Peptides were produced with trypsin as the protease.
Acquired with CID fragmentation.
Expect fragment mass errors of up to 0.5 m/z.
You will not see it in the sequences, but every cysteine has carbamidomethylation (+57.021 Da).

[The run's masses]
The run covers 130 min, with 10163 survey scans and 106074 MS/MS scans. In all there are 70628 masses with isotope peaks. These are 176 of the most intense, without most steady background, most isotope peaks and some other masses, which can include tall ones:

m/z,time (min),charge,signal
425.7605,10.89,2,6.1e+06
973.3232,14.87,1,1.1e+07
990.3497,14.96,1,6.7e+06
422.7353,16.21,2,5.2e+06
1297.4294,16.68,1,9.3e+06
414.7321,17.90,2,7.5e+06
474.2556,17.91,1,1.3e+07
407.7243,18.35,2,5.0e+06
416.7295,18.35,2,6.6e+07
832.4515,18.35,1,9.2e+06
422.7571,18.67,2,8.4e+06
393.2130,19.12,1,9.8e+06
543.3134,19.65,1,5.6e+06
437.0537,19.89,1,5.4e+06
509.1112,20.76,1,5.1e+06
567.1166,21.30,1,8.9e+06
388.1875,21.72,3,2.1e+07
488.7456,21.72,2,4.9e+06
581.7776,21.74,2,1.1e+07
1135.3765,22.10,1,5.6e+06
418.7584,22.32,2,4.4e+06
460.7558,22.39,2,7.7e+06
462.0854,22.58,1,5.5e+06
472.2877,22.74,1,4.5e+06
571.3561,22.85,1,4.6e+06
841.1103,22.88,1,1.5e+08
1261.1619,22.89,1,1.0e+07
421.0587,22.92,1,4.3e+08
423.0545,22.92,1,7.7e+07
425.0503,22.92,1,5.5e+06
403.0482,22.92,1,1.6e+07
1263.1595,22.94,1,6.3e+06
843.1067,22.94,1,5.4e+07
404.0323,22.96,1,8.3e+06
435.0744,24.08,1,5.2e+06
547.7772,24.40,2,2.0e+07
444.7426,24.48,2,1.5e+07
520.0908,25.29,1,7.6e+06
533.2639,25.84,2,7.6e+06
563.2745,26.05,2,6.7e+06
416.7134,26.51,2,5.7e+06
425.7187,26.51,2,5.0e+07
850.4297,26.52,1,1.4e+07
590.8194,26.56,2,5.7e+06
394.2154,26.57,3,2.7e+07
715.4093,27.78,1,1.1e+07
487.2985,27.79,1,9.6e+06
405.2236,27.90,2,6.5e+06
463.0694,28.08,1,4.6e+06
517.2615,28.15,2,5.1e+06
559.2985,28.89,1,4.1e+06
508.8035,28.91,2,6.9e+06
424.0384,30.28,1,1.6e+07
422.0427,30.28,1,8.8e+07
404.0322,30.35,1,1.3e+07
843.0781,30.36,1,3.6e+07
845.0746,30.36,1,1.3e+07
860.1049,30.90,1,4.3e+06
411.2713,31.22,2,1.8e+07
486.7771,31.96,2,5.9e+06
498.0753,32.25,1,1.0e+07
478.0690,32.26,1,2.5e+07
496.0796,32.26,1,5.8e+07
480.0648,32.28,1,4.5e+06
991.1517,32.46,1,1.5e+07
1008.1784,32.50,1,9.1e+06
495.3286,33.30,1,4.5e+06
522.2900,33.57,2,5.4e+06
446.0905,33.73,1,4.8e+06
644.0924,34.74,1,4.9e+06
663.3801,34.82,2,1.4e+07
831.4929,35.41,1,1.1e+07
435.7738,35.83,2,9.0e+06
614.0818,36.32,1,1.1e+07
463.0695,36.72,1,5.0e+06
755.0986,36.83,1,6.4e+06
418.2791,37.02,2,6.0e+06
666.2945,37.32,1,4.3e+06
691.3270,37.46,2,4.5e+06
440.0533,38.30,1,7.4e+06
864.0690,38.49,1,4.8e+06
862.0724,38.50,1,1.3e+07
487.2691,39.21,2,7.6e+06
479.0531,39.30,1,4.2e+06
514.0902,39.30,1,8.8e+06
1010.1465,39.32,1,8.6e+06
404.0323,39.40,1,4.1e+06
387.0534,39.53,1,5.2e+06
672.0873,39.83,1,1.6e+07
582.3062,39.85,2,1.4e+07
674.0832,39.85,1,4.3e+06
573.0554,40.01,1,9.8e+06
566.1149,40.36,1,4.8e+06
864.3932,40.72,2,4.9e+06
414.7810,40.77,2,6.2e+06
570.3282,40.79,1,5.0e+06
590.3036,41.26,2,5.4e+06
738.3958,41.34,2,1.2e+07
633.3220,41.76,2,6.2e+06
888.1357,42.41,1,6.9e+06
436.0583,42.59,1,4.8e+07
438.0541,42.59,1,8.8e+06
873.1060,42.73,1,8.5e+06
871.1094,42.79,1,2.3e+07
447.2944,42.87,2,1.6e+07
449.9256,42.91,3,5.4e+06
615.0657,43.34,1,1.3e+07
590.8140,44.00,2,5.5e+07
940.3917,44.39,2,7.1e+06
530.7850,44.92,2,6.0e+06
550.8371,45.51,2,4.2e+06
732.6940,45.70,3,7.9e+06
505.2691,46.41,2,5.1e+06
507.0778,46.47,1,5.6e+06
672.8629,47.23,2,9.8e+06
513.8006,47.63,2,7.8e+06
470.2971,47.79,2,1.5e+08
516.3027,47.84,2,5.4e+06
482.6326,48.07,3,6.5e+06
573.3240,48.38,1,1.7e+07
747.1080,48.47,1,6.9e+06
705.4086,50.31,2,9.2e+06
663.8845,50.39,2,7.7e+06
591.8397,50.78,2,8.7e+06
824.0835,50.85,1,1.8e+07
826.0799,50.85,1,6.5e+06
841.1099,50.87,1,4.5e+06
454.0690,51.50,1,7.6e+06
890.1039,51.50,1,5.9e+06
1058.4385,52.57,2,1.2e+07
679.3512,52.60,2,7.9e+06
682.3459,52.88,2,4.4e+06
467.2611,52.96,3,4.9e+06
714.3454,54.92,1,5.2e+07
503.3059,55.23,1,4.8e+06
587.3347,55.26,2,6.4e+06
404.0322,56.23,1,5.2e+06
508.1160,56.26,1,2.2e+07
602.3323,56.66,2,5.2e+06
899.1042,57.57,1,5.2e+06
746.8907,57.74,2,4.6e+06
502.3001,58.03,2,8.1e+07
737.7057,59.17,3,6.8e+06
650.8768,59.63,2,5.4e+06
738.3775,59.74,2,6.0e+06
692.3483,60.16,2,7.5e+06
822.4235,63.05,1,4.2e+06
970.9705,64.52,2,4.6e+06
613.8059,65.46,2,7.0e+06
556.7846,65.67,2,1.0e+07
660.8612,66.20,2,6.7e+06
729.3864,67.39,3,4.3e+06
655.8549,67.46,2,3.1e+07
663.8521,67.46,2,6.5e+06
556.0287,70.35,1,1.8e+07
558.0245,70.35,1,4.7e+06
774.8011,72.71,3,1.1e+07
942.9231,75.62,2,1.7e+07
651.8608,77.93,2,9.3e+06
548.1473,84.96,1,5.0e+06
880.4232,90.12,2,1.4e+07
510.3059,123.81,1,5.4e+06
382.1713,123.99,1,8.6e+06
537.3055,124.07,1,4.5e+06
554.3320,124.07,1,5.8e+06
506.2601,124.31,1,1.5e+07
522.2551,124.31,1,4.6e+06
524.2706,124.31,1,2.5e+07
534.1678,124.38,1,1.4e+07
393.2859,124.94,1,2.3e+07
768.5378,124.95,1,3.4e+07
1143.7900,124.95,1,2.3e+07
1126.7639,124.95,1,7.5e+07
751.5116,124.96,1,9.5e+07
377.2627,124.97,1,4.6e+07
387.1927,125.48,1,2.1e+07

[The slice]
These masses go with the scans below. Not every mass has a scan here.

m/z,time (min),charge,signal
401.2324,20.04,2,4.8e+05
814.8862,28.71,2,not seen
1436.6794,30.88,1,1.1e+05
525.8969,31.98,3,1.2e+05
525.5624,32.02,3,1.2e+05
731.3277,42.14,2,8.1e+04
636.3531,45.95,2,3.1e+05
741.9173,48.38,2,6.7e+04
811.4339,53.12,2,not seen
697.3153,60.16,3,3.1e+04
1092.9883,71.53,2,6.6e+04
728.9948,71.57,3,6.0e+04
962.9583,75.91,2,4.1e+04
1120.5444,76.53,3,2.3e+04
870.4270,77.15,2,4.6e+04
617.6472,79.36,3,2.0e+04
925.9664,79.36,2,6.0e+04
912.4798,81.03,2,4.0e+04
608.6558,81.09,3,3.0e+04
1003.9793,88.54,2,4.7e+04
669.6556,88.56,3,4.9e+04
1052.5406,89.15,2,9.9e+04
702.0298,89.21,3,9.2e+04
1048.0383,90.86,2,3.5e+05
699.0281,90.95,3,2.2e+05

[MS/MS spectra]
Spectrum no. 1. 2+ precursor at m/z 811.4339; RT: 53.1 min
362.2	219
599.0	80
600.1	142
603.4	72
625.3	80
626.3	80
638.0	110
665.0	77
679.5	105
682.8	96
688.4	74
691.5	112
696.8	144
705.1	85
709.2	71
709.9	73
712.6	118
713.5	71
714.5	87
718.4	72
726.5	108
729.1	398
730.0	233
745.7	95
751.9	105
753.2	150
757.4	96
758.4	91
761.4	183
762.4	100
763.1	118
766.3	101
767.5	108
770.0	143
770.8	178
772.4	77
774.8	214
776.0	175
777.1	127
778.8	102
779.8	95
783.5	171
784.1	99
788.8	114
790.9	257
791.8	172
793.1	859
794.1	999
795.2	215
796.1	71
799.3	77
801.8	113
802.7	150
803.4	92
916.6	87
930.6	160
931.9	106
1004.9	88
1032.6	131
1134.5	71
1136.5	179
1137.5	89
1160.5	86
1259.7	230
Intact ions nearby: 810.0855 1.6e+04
Annotated peaks:
| m/z | ion |
|---|---|
| 688.4 | y6 |
| 930.6 | y8 +LE |
| 767.5 | y13 2+ |
| 691.5 | b6 |
| 1032.6 | b9 +LEV |
| 1160.5 | b10 +Q |
| 1259.7 | b11 +V |
| 799.3 | y7-H2O |
| 916.6 | b8-NH3 |
| 362.2 | y3 or b3-NH3 |
Call: SYQQALLEVQVSQK with an M+1 precursor
P(correct): 40%

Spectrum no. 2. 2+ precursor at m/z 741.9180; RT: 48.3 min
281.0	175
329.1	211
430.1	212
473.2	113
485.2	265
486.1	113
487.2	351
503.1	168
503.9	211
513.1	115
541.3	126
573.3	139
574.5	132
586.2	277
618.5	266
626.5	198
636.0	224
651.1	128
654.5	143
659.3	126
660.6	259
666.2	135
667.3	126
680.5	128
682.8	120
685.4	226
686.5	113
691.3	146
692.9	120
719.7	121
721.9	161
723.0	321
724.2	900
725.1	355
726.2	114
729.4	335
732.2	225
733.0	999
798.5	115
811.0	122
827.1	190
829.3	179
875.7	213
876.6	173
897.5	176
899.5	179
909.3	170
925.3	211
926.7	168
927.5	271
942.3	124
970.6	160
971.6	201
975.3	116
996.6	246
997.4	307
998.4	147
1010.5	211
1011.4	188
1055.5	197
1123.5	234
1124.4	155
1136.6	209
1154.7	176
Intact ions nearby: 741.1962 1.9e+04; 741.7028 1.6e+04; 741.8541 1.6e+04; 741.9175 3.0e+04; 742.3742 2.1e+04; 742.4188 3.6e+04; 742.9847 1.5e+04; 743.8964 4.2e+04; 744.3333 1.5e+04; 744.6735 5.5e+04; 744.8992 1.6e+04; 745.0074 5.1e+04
Annotated peaks:
| m/z | ion |
|---|---|
| 329.1 | y3 +PGR |
| 430.1 | y4 +T |
| 487.2 | y5 +G |
| 586.2 | y6 +V |
| 685.4 | y7 +V |
| 899.5 | y9 +DV |
| 1055.5 | y11 +GV |
| 636.0 | y13 2+ +SQ |
| 485.2 | b5 |
| 798.5 | b8 +VDV |
| 897.5 | b9 +V |
| 996.6 | b10 +V |
| 1154.7 | b12 +GT |
| 1136.6 | b12-H2O |
| 733.0 | parent-H2O 2+ |
| 486.1 | b5 13C |
| 686.5 | y7 13C |
Call: VLSQGVDVVVGTPGR
P(correct): 99%

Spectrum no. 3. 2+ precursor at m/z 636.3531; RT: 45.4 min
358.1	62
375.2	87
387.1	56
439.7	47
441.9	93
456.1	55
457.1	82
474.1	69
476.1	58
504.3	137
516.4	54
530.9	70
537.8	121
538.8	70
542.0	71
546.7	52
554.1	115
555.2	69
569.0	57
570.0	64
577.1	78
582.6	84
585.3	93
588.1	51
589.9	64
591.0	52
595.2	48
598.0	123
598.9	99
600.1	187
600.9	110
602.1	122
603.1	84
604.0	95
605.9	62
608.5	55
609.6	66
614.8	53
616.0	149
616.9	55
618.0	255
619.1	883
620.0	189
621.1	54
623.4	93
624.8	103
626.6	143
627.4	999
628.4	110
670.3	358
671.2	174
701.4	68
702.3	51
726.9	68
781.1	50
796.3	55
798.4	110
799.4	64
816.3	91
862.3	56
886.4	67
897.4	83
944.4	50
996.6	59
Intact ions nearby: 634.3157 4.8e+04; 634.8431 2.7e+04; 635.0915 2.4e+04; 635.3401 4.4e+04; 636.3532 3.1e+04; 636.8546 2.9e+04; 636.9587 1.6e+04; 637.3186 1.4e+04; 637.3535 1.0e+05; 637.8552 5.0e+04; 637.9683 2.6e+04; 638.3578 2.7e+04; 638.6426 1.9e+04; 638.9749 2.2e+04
Annotated peaks:
| m/z | ion |
|---|---|
| 476.1 | y4 |
| 670.3 | y6 +PP |
| 798.4 | y7 +Q |
| 474.1 | b4 |
| 602.1 | b5 +Q |
| 796.3 | b7 +PP |
| 457.1 | b4-NH3 |
| 375.2 | b3 or y3 |
| 897.4 | y8 or b8 |
| 627.4 | parent-H2O 2+ |
| 671.2 | y6 13C |
| 799.4 | y7 13C |
Call: QFVVQPPTVEK
P(correct): 99%

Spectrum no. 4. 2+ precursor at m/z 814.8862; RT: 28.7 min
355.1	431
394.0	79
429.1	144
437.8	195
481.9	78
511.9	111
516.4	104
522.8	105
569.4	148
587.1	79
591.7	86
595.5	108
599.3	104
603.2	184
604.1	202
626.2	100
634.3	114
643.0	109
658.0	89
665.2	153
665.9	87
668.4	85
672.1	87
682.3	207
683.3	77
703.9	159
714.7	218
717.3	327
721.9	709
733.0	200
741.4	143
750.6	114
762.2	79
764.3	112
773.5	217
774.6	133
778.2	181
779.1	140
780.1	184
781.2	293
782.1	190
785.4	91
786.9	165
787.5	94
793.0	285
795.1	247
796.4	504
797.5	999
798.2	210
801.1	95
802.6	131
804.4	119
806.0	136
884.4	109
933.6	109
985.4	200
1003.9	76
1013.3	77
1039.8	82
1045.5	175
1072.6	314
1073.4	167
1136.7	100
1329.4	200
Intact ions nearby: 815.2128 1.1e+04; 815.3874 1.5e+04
Annotated peaks:
| m/z | ion |
|---|---|
| 682.3 | y5 |
| 797.5 | y6 +D |
| 884.4 | y7 +S |
| 985.4 | y8 +T |
| 1072.6 | y9 +S |
| 1329.4 | y11 +EQ |
| 721.9 | y12 2+ +I |
| 429.1 | b4 |
| 762.2 | y13-H2O 2+ |
| 626.2 | b6-H2O |
| 806.0 | parent-H2O 2+ |
| 683.3 | y5 13C |
| 1073.4 | y9 13C |
Call: SVIEQSTSDYDKEK
P(correct): 99%

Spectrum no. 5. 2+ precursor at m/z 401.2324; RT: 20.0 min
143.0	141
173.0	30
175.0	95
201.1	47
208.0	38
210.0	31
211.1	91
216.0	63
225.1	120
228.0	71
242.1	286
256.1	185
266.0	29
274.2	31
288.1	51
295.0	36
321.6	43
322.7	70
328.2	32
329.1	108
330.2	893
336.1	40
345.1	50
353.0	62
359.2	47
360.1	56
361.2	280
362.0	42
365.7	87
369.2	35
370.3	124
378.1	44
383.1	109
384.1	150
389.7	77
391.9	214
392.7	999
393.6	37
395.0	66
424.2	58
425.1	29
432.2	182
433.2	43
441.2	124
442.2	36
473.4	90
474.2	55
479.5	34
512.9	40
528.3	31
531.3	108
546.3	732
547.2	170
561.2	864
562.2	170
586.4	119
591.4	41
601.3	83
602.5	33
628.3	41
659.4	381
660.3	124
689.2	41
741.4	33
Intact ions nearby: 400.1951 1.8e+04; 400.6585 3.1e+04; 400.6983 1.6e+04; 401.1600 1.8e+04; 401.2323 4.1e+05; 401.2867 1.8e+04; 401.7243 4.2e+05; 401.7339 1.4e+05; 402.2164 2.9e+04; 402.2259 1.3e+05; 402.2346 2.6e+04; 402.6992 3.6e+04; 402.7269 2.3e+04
Annotated peaks:
| m/z | ion |
|---|---|
| 175.0 | y1 +R |
| 274.2 | y2 +V |
| 361.2 | y3 +S |
| 432.2 | y4 +A |
| 546.3 | y5 +N |
| 659.4 | y6 +I |
| 330.2 | y6 2+ |
| 365.7 | y7 2+ +A |
| 143.0 | b2 +AA |
| 256.1 | b3 +I |
| 370.3 | b4 +N |
| 441.2 | b5 +A |
| 424.2 | b5-NH3 |
| 362.0 | y3 13C |
| 433.2 | y4 13C |
| 442.2 | b5 13C |
| 547.2 | y5 13C |
| 660.3 | y6 13C |
Call: AAINASVR
P(correct): 99%

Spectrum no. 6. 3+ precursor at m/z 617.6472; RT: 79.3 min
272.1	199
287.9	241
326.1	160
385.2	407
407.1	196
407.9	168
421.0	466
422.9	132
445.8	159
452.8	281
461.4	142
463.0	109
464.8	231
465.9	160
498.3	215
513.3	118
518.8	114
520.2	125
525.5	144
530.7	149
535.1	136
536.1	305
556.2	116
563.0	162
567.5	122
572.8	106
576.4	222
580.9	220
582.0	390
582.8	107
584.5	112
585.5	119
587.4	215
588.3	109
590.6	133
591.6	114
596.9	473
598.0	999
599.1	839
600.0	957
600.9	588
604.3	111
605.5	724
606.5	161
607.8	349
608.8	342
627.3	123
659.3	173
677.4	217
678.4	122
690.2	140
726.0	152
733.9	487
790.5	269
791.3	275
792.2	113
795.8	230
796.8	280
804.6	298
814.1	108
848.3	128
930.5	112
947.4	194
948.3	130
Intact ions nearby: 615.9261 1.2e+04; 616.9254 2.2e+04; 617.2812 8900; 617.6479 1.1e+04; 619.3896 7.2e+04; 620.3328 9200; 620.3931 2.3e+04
Annotated peaks:
| m/z | ion |
|---|---|
| 272.1 | y2 +PR |
| 385.2 | y3 +I |
| 498.3 | y4 +I |
| 627.3 | y5 +E |
| 530.7 | y9 2+ |
| 587.4 | y10 2+ +L |
| 804.6 | y14 2+ |
| 791.3 | b8 |
| 848.3 | b9 +G |
| 947.4 | b10 +V |
| 677.4 | b13 2+ +YNE |
| 733.9 | b14 2+ +I |
| 790.5 | b15 2+ +I |
| 792.2 | b8 13C |
| 948.3 | b10 13C |
Call: AGDFDTALGVYNEIIPR
P(correct): 90%

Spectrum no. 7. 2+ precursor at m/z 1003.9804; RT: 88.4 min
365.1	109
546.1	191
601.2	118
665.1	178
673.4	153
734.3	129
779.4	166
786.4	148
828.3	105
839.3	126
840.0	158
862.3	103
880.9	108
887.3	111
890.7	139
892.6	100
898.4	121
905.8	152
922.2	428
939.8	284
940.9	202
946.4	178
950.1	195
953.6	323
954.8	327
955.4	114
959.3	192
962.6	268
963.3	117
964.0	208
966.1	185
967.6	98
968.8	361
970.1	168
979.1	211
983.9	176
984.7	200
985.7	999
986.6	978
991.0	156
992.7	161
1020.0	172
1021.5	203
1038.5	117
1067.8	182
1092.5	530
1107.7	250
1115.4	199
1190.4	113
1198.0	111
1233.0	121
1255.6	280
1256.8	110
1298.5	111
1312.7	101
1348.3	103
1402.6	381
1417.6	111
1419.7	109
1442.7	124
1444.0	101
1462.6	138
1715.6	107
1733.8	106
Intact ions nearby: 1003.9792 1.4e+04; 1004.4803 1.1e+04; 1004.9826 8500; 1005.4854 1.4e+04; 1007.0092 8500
Annotated peaks:
| m/z | ion |
|---|---|
| 779.4 | y6 |
| 892.6 | y7 +L |
| 1021.5 | y8 +E |
| 1092.5 | y9 +A |
| 1255.6 | y10 +Y |
| 1402.6 | y11 +F |
| 880.9 | y15 2+ |
| 1115.4 | b10 |
| 734.3 | b7-H2O |
Call: FVSDGVFYAELNEM[Oxidation]LTR
P(correct): 99%

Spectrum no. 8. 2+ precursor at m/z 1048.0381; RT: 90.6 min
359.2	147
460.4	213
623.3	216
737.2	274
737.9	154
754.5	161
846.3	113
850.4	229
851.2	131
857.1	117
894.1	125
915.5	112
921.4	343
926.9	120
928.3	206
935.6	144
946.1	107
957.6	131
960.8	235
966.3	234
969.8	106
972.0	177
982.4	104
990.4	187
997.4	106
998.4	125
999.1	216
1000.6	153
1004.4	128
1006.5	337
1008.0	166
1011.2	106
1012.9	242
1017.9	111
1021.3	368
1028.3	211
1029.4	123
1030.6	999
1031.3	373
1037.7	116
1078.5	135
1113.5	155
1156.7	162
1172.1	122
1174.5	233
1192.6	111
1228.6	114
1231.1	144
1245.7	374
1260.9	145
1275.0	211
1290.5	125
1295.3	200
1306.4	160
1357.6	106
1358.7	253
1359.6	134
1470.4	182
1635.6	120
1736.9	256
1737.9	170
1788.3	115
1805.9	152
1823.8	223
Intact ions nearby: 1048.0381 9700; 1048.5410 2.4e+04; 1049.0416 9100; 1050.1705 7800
Annotated peaks:
| m/z | ion |
|---|---|
| 359.2 | y3 +SPR |
| 460.4 | y4 +T |
| 623.3 | y5 +Y |
| 737.2 | y6 +N |
| 850.4 | y7 +L |
| 921.4 | y8 +A |
| 1174.5 | b10 |
| 1245.7 | b11 +A |
| 1358.7 | b12 +L |
| 1635.6 | b14 +NY |
| 1736.9 | b15 +T |
| 1823.8 | b16 +S |
| 1156.7 | b10-H2O |
| 1228.6 | b11-NH3 |
| 1805.9 | b16-H2O |
| 1359.6 | b12 13C |
| 1737.9 | b15 13C |
Call: LNTDVLEEFLALNYTSPR
P(correct): 90%

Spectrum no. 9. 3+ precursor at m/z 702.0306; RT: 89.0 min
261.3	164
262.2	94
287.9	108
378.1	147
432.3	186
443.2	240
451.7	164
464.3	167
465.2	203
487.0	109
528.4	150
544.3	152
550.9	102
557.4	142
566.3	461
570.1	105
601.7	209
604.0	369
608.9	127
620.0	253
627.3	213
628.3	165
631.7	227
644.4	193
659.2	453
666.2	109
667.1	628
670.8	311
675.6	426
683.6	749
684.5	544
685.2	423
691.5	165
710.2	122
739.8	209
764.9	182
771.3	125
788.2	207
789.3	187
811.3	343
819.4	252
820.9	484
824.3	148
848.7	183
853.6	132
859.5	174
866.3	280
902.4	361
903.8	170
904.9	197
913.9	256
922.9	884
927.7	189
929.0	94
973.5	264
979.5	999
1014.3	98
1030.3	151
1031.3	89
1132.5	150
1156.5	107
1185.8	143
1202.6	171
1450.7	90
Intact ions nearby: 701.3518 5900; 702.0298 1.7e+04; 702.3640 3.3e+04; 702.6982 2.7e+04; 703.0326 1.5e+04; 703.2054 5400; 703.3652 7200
Annotated peaks:
| m/z | ion |
|---|---|
| 464.3 | y4 |
| 627.3 | y5 +Y |
| 378.1 | y6 2+ +Q |
| 902.4 | y7 +F |
| 451.7 | y7 2+ |
| 973.5 | y8 +A |
| 1030.3 | y9 +G |
| 866.3 | y16 2+ |
| 788.2 | b7 |
| 859.5 | b8 +A |
| 566.3 | b11 2+ +SQG |
| 1202.6 | b12 +A |
| 601.7 | b12 2+ |
| 675.6 | b13 2+ +F |
| 739.8 | b14 2+ +Q |
| 820.9 | b15 2+ +Y |
| 557.4 | b11-H2O 2+ |
| 659.2 | b6 or y12 2+ |
| 922.9 | b17 2+ or y17 2+ |
| 979.5 | b18 2+ or y18 2+ |
| 1031.3 | y9 13C |
Call: FLIGDIEASQGAFQYFGLK
P(correct): 99%

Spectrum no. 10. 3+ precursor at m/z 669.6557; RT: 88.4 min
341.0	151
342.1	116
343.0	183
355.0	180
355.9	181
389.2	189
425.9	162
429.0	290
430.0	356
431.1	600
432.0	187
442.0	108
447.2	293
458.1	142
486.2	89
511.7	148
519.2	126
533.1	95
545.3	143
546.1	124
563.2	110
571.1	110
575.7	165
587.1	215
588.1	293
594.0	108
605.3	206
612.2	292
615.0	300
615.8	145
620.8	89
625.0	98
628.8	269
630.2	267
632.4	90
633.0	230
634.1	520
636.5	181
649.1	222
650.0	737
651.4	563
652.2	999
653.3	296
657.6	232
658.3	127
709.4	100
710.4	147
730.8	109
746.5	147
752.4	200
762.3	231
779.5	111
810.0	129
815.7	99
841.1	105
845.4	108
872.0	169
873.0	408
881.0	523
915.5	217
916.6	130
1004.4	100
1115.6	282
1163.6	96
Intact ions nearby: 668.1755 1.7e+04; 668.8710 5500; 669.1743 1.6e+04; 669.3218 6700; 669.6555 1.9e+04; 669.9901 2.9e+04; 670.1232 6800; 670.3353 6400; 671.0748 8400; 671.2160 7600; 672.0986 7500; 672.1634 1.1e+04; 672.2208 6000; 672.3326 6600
Same neutral mass as scan 7, at another charge and at about the same time. Shared peaks include scan 7's b10, y6 and y15 2+.
Annotated peaks:
| m/z | ion |
|---|---|
| 389.2 | y3 +LTR |
| 779.5 | y6 +NEM[Oxidation] |
| 881.0 | y15 2+ |
| 605.3 | b6 |
| 752.4 | b7 +F |
| 915.5 | b8 +Y |
| 1115.6 | b10 +AE |
| 615.0 | b11 2+ +L |
| 810.0 | b14 2+ +NEM[Oxidation] |
| 762.3 | y6-NH3 |
| 916.6 | b8 13C |
Call: FVSDGVFYAELNEM[Oxidation]LTR
P(correct): 98%

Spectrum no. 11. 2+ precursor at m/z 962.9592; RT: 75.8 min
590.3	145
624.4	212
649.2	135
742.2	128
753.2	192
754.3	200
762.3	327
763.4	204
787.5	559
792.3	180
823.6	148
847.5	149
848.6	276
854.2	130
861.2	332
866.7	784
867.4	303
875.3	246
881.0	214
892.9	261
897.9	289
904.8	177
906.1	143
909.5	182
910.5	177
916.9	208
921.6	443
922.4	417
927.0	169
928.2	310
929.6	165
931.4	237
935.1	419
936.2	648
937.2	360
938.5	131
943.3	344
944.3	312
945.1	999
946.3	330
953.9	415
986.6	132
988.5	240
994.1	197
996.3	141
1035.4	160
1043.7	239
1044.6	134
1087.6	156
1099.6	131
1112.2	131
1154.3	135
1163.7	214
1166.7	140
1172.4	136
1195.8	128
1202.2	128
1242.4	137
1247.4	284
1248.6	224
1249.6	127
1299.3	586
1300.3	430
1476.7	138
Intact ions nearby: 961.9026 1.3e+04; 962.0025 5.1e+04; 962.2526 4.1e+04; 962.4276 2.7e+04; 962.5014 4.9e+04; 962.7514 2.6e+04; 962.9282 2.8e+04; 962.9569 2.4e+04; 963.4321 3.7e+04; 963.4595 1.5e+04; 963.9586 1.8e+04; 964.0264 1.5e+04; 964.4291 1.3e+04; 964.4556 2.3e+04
Annotated peaks:
| m/z | ion |
|---|---|
| 649.2 | y5 |
| 762.3 | y6 +L |
| 875.3 | y7 +I |
| 988.5 | y8 +L |
| 1087.6 | y9 +V |
| 1247.4 | y10 +C |
| 624.4 | y10 2+ |
| 1476.7 | y12 +ND |
| 787.5 | y13 2+ +P |
| 861.2 | y14 2+ +F |
| 953.9 | parent-H2O 2+ |
| 763.4 | y6 13C |
| 1248.6 | y10 13C |
Call: FGFPNDCVLILTDEER
P(correct): 90%

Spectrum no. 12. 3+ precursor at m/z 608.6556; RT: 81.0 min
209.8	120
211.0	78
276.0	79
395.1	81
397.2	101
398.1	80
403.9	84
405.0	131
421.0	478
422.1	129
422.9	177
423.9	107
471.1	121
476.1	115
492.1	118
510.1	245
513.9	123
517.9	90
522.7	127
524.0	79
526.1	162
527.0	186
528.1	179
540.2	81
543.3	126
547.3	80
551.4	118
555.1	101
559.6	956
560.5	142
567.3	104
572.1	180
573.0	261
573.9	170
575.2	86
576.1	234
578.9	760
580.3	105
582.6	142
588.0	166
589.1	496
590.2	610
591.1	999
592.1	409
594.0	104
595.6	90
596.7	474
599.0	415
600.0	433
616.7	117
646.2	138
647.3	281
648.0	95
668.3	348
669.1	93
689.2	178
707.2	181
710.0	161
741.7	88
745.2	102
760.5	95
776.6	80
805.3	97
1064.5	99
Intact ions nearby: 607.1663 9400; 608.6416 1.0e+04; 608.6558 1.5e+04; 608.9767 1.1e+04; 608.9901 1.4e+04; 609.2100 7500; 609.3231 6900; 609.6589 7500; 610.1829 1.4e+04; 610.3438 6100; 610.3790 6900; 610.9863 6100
Annotated peaks:
| m/z | ion |
|---|---|
| 276.0 | y2 +TR |
| 405.0 | y3 +E |
| 647.3 | y5 +NQ |
| 760.5 | y6 +L |
| 559.6 | y9 2+ +PFL |
| 707.2 | b6 |
| 1064.5 | b9 +PFL |
| 589.1 | b10 2+ +L |
Call: ELTSYIPFLLNQETR
P(correct): 90%

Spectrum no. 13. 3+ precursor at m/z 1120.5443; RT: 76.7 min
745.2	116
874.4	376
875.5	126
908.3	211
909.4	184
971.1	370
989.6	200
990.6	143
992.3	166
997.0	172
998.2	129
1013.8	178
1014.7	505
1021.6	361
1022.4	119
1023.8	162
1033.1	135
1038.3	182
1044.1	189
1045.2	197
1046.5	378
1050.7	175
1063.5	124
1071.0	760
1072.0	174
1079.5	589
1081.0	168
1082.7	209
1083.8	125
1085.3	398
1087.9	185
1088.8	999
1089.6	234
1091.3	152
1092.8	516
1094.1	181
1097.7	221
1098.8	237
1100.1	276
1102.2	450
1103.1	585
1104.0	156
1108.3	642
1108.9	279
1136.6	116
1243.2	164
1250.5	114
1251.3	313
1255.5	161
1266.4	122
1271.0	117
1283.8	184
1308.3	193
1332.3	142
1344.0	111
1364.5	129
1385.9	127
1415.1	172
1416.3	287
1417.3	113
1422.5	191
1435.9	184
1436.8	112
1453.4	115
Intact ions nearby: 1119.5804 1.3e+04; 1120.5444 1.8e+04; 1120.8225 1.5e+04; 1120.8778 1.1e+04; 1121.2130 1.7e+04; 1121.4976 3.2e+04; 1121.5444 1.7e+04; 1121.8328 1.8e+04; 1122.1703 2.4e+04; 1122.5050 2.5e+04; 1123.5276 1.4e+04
Annotated peaks:
| m/z | ion |
|---|---|
| 745.2 | y6 |
| 908.3 | y7 +Y |
| 1021.6 | y8 +L |
| 1136.6 | y9 +D |
| 1422.5 | y12 +GQT |
| 1243.2 | y22 2+ |
| 874.4 | b8 |
| 1435.9 | b26 2+ |
| 1103.1 | b21-H2O 2+ |
| 875.5 | b8 13C |
| 1022.4 | y8 13C |
Call: IAVQDPSYPAYVDSSVIMGQTDLYQQDVQK with an M+1 precursor
P(correct): 60%

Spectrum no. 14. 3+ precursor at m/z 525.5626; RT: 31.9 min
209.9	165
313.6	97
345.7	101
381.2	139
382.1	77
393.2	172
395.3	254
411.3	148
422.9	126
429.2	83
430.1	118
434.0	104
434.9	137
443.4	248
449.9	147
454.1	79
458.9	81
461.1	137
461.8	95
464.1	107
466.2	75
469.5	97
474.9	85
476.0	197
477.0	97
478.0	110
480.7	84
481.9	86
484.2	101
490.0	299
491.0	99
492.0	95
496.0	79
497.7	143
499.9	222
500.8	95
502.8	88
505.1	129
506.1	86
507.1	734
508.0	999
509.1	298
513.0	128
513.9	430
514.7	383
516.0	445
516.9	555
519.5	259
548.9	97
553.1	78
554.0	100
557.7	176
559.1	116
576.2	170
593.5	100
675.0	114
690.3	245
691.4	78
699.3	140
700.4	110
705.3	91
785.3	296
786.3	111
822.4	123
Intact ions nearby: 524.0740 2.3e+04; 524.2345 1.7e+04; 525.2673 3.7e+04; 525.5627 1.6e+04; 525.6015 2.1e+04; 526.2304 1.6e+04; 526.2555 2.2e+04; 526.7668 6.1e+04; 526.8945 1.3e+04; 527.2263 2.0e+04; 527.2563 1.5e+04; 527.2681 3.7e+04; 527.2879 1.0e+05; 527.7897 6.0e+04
Annotated peaks:
| m/z | ion |
|---|---|
| 461.1 | y4 |
| 576.2 | y5 +D |
| 690.3 | y6 +N |
| 345.7 | y6 2+ |
| 496.0 | y8 2+ +NW |
| 699.3 | b6 |
| 443.4 | b7 2+ +W |
| 557.7 | b9 2+ +ND |
| 593.5 | b10 2+ +A |
| 691.4 | y6 13C |
Call: HQFDGNWNDANTR
P(correct): 95%

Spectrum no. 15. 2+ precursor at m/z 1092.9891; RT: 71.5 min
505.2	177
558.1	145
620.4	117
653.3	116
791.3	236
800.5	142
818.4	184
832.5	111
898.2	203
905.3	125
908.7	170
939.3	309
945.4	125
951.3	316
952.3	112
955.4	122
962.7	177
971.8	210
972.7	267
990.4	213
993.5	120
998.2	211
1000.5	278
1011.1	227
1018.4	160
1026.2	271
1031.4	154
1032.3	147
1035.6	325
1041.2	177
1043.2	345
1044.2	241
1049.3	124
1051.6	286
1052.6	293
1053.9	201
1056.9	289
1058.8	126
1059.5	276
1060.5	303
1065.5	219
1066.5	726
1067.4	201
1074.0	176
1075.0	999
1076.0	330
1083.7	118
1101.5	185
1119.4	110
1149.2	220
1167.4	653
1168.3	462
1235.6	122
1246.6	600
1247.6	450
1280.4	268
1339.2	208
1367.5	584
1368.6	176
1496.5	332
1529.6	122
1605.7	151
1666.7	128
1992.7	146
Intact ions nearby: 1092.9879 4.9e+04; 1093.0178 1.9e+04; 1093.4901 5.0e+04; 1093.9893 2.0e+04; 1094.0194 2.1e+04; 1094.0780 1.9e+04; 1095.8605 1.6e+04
Annotated peaks:
| m/z | ion |
|---|---|
| 505.2 | y5 |
| 620.4 | y6 +D |
| 791.3 | y9 +GGG |
| 951.3 | y10 +C |
| 1066.5 | y11 +D |
| 1167.4 | y12 +T |
| 1280.4 | y13 +L |
| 1367.5 | y14 +S |
| 1496.5 | y15 +E |
| 1666.7 | y17 +GL |
| 971.8 | y19 2+ +FE |
| 818.4 | b7 |
| 905.3 | b8 +S |
| 1018.4 | b9 +L |
| 1119.4 | b10 +T |
| 800.5 | b7-H2O |
| 1000.5 | b9-H2O |
| 1101.5 | b10-H2O |
| 1992.7 | b20-H2O |
| 990.4 | a9 |
| 952.3 | y10 13C |
| 1067.4 | y11 13C |
| 1168.3 | y12 13C |
| 1368.6 | y14 13C |
Call: ELFEGLESLTDCGGGDGTTAR
P(correct): 99%

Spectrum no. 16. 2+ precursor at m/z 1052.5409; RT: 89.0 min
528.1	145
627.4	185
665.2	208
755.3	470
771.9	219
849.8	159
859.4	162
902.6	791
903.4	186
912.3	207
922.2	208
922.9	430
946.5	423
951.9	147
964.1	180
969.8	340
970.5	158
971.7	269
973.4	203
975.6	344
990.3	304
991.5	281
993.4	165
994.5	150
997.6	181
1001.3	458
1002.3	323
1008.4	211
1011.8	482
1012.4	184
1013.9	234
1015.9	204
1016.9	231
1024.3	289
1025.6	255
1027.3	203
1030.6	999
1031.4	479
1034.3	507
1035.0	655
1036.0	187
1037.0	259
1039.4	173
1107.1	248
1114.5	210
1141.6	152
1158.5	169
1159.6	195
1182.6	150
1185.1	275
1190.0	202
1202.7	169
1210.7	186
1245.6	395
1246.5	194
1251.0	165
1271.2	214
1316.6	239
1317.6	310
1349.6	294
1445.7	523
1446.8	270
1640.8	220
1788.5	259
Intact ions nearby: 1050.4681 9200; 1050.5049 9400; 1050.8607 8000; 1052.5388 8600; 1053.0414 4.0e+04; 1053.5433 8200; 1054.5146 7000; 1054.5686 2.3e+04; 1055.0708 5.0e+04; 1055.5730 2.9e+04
The same neutral mass as scan 9, at another charge and at about the same time. Recurring here: that scan's b8, b12, y5, y7, y8 and y9.
Annotated peaks:
| m/z | ion |
|---|---|
| 627.4 | y5 |
| 755.3 | y6 +Q |
| 902.6 | y7 +F |
| 973.4 | y8 +A |
| 1030.6 | y9 +G |
| 1158.5 | y10 +Q |
| 1245.6 | y11 +S |
| 1316.6 | y12 +A |
| 1445.7 | y13 +E |
| 922.9 | y17 2+ |
| 859.4 | b8 |
| 946.5 | b9 +S |
| 1202.7 | b12 +QGA |
| 1349.6 | b13 +F |
| 1640.8 | b15 +QY |
| 1114.5 | b11-NH3 |
| 1031.4 | y9 13C |
| 1246.5 | y11 13C |
| 1446.8 | y13 13C |
Call: FLIGDIEASQGAFQYFGLK
P(correct): 99%

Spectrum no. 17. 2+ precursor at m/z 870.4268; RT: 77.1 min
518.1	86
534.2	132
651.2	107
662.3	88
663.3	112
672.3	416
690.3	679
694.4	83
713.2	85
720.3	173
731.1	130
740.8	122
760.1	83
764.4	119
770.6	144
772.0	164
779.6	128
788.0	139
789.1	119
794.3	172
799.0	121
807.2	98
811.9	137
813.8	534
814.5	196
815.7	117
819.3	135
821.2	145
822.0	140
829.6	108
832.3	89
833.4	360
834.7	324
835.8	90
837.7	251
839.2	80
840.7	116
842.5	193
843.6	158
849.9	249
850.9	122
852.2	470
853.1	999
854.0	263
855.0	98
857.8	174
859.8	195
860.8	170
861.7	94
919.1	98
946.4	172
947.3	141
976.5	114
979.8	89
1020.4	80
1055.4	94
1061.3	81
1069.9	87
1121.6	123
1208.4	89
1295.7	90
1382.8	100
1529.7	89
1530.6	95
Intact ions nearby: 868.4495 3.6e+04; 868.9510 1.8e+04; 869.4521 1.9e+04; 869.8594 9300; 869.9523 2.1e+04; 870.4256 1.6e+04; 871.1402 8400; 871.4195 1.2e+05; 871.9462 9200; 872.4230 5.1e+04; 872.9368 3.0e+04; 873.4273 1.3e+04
Annotated peaks:
| m/z | ion |
|---|---|
| 518.1 | y4 |
| 720.3 | y6 +SD |
| 833.4 | y7 +L |
| 946.4 | y8 +I |
| 1061.3 | y9 +D |
| 1208.4 | y10 +F |
| 1295.7 | y11 +S |
| 1382.8 | y12 +S |
| 1529.7 | y13 +F |
| 813.8 | y14 2+ +P |
| 794.3 | b7 |
| 1020.4 | b9 +IL |
| 1530.6 | y13 13C |
Call: IPFSSFDILSDDEVR
P(correct): 99%

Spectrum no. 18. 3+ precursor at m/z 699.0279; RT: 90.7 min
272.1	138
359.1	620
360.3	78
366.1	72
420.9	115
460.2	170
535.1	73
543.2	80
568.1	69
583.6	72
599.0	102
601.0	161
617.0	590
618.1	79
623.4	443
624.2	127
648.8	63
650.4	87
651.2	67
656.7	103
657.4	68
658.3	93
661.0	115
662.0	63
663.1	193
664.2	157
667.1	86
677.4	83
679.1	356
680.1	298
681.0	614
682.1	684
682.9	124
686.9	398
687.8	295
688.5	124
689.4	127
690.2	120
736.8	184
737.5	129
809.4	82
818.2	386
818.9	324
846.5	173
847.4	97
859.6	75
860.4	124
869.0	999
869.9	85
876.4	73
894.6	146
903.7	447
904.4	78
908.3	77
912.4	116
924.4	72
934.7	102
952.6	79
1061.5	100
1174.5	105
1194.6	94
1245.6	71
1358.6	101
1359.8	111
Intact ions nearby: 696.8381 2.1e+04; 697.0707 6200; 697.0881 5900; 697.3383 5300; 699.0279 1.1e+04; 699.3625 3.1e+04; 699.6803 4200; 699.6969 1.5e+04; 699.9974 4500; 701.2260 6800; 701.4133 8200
Same neutral mass as scan 8, in a different charge state and at about the same time. Recurring here: that scan's b10, b11, b12, y3 and y4.
Annotated peaks:
| m/z | ion |
|---|---|
| 272.1 | y2 +PR |
| 359.1 | y3 +S |
| 460.2 | y4 +T |
| 934.7 | y16 2+ |
| 543.2 | b5 |
| 1061.5 | b9 |
| 1174.5 | b10 +L |
| 1245.6 | b11 +A |
| 1358.6 | b12 +L |
| 736.8 | b13 2+ +N |
| 818.2 | b14 2+ +Y |
| 869.0 | b15 2+ +T |
| 912.4 | b16 2+ +S |
| 904.4 | y8-NH3 |
| 809.4 | b14-H2O 2+ |
| 903.7 | b16-H2O 2+ |
| 623.4 | b11 2+ or y5 |
| 360.3 | y3 13C |
Call: LNTDVLEEFLALNYTSPR
P(correct): 99%

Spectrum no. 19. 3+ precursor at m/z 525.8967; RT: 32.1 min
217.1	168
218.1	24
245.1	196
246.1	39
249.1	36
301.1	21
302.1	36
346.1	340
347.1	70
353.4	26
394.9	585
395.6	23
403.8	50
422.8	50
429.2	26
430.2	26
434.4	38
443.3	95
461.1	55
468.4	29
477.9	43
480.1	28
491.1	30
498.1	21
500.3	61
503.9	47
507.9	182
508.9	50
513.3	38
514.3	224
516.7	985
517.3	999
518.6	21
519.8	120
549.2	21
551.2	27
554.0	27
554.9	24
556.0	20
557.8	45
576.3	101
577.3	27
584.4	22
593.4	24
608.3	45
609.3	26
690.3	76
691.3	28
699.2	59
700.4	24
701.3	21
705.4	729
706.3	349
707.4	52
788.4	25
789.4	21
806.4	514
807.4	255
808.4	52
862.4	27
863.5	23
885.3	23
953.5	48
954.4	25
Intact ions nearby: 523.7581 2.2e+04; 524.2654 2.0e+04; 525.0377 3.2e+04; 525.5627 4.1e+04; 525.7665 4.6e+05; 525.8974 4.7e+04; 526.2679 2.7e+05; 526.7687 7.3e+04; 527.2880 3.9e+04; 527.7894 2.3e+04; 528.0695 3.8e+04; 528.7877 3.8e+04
Annotated peaks:
| m/z | ion |
|---|---|
| 461.1 | y4 |
| 576.3 | y5 +D |
| 690.3 | y6 +N |
| 346.1 | y6 2+ |
| 699.2 | b6 |
| 885.3 | b7 +W |
| 443.3 | b7 2+ or y4-H2O |
| 519.8 | parent-H2O 3+ |
| 577.3 | y5 13C |
| 691.3 | y6 13C |
| 700.4 | b6 13C |
Call: HQFDGNWNDANTR with an M+1 precursor
P(correct): 98%

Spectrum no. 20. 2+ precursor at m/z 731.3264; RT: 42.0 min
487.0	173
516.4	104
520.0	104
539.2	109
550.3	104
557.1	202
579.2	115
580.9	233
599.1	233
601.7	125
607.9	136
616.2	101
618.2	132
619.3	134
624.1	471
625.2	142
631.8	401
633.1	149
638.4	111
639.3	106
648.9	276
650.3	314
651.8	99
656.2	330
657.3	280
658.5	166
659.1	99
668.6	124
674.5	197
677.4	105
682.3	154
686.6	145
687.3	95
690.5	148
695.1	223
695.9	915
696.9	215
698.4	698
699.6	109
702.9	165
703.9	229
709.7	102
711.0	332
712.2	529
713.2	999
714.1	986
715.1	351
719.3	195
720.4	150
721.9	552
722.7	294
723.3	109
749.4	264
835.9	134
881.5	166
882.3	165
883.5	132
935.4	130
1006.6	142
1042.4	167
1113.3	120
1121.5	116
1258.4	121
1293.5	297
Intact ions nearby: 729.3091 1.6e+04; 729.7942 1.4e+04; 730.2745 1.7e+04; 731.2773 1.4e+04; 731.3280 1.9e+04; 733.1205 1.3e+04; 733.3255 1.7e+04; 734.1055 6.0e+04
Annotated peaks:
| m/z | ion |
|---|---|
| 650.3 | y6 |
| 749.4 | y7 +V |
| 935.4 | y8 +W |
| 1006.6 | y9 +A |
| 1121.5 | y10 +D |
| 1293.5 | y12 +N[Deamidated]G |
| 695.9 | y13 2+ +P |
| 713.2 | b7 |
| 1042.4 | b10 +VET |
| 1258.4 | b12 +TD |
| 721.9 | parent-H2O 2+ |
Call: APN[Deamidated]GDAWVETTDGK
P(correct): 95%

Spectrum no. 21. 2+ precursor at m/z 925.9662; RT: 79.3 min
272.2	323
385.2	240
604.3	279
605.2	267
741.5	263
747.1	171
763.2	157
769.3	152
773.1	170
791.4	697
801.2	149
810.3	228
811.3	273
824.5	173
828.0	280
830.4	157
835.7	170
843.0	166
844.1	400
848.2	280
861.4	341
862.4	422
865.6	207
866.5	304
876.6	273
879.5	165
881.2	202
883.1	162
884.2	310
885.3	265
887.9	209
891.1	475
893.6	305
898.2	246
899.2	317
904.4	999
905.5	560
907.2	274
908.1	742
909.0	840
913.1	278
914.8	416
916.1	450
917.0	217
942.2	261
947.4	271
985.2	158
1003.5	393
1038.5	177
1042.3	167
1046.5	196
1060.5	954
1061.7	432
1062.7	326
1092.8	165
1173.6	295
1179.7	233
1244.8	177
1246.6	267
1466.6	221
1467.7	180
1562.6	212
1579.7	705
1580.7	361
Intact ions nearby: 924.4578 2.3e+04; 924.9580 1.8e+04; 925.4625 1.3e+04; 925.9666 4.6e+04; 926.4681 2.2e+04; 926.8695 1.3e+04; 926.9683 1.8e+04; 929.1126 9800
The same neutral mass as scan 6, at another charge and at about the same time. Shared peaks include that scan's b8, b10, y2 and y3.
Annotated peaks:
| m/z | ion |
|---|---|
| 272.2 | y2 +PR |
| 385.2 | y3 +I |
| 741.5 | y6 +NEI |
| 904.4 | y7 +Y |
| 1003.5 | y8 +V |
| 1060.5 | y9 +G |
| 1173.6 | y10 +L |
| 1244.8 | y11 +A |
| 862.4 | y15 2+ |
| 791.4 | b8 |
| 947.4 | b10 +GV |
| 1466.6 | b14 |
| 1579.7 | b15 +I |
| 830.4 | b9-H2O |
| 905.5 | y7 13C |
| 1467.7 | b14 13C |
| 1580.7 | b15 13C |
Call: AGDFDTALGVYNEIIPR
P(correct): 99%

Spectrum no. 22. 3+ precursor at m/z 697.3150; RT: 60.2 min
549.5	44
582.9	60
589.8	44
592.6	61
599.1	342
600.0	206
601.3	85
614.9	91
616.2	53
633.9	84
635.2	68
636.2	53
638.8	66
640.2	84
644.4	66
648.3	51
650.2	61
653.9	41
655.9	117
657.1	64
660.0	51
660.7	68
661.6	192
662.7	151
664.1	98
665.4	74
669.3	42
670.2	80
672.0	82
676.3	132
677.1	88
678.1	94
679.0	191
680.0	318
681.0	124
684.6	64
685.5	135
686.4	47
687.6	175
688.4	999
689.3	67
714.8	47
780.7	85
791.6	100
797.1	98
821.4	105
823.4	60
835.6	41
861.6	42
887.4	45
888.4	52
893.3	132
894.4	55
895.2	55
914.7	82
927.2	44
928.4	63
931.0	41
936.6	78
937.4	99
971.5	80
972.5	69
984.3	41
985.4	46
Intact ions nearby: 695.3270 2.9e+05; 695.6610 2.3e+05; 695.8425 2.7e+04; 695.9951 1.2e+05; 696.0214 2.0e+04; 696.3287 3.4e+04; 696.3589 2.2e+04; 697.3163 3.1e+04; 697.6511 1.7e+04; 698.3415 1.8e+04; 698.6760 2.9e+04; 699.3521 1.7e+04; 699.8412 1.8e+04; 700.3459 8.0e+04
Annotated peaks:
| m/z | ion |
|---|---|
| 661.6 | y6 |
| 821.4 | y7 +C |
| 971.5 | y16 2+ |
| 893.3 | b7 |
| 599.1 | y10 2+ or y15 3+ |
| 894.4 | b7 13C |
Call: FFHEANFPDYCMQAIAK with an M+1 precursor
P(correct): 98%

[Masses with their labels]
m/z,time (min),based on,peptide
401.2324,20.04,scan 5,AAINASVR
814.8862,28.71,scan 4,SVIEQSTSDYDKEK
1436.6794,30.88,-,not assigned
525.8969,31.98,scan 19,HQFDGNWNDANTR with an M+1 precursor
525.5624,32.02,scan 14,HQFDGNWNDANTR
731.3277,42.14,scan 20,APN[Deamidated]GDAWVETTDGK
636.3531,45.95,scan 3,QFVVQPPTVEK
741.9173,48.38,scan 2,VLSQGVDVVVGTPGR
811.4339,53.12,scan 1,SYQQALLEVQVSQK with an M+1 precursor (only a guess)
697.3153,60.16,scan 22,FFHEANFPDYCMQAIAK with an M+1 precursor
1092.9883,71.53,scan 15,ELFEGLESLTDCGGGDGTTAR
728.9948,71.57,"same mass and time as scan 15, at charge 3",ELFEGLESLTDCGGGDGTTAR
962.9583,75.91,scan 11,FGFPNDCVLILTDEER
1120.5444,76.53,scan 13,IAVQDPSYPAYVDSSVIMGQTDLYQQDVQK with an M+1 precursor (uncertain)
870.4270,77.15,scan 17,IPFSSFDILSDDEVR
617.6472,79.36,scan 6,AGDFDTALGVYNEIIPR
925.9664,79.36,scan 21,AGDFDTALGVYNEIIPR
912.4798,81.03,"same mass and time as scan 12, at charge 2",ELTSYIPFLLNQETR
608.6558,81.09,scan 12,ELTSYIPFLLNQETR
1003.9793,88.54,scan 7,FVSDGVFYAELNEM[Oxidation]LTR
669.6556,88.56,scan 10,FVSDGVFYAELNEM[Oxidation]LTR
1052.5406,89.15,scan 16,FLIGDIEASQGAFQYFGLK
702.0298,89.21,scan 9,FLIGDIEASQGAFQYFGLK
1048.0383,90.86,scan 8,LNTDVLEEFLALNYTSPR
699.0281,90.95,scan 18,LNTDVLEEFLALNYTSPR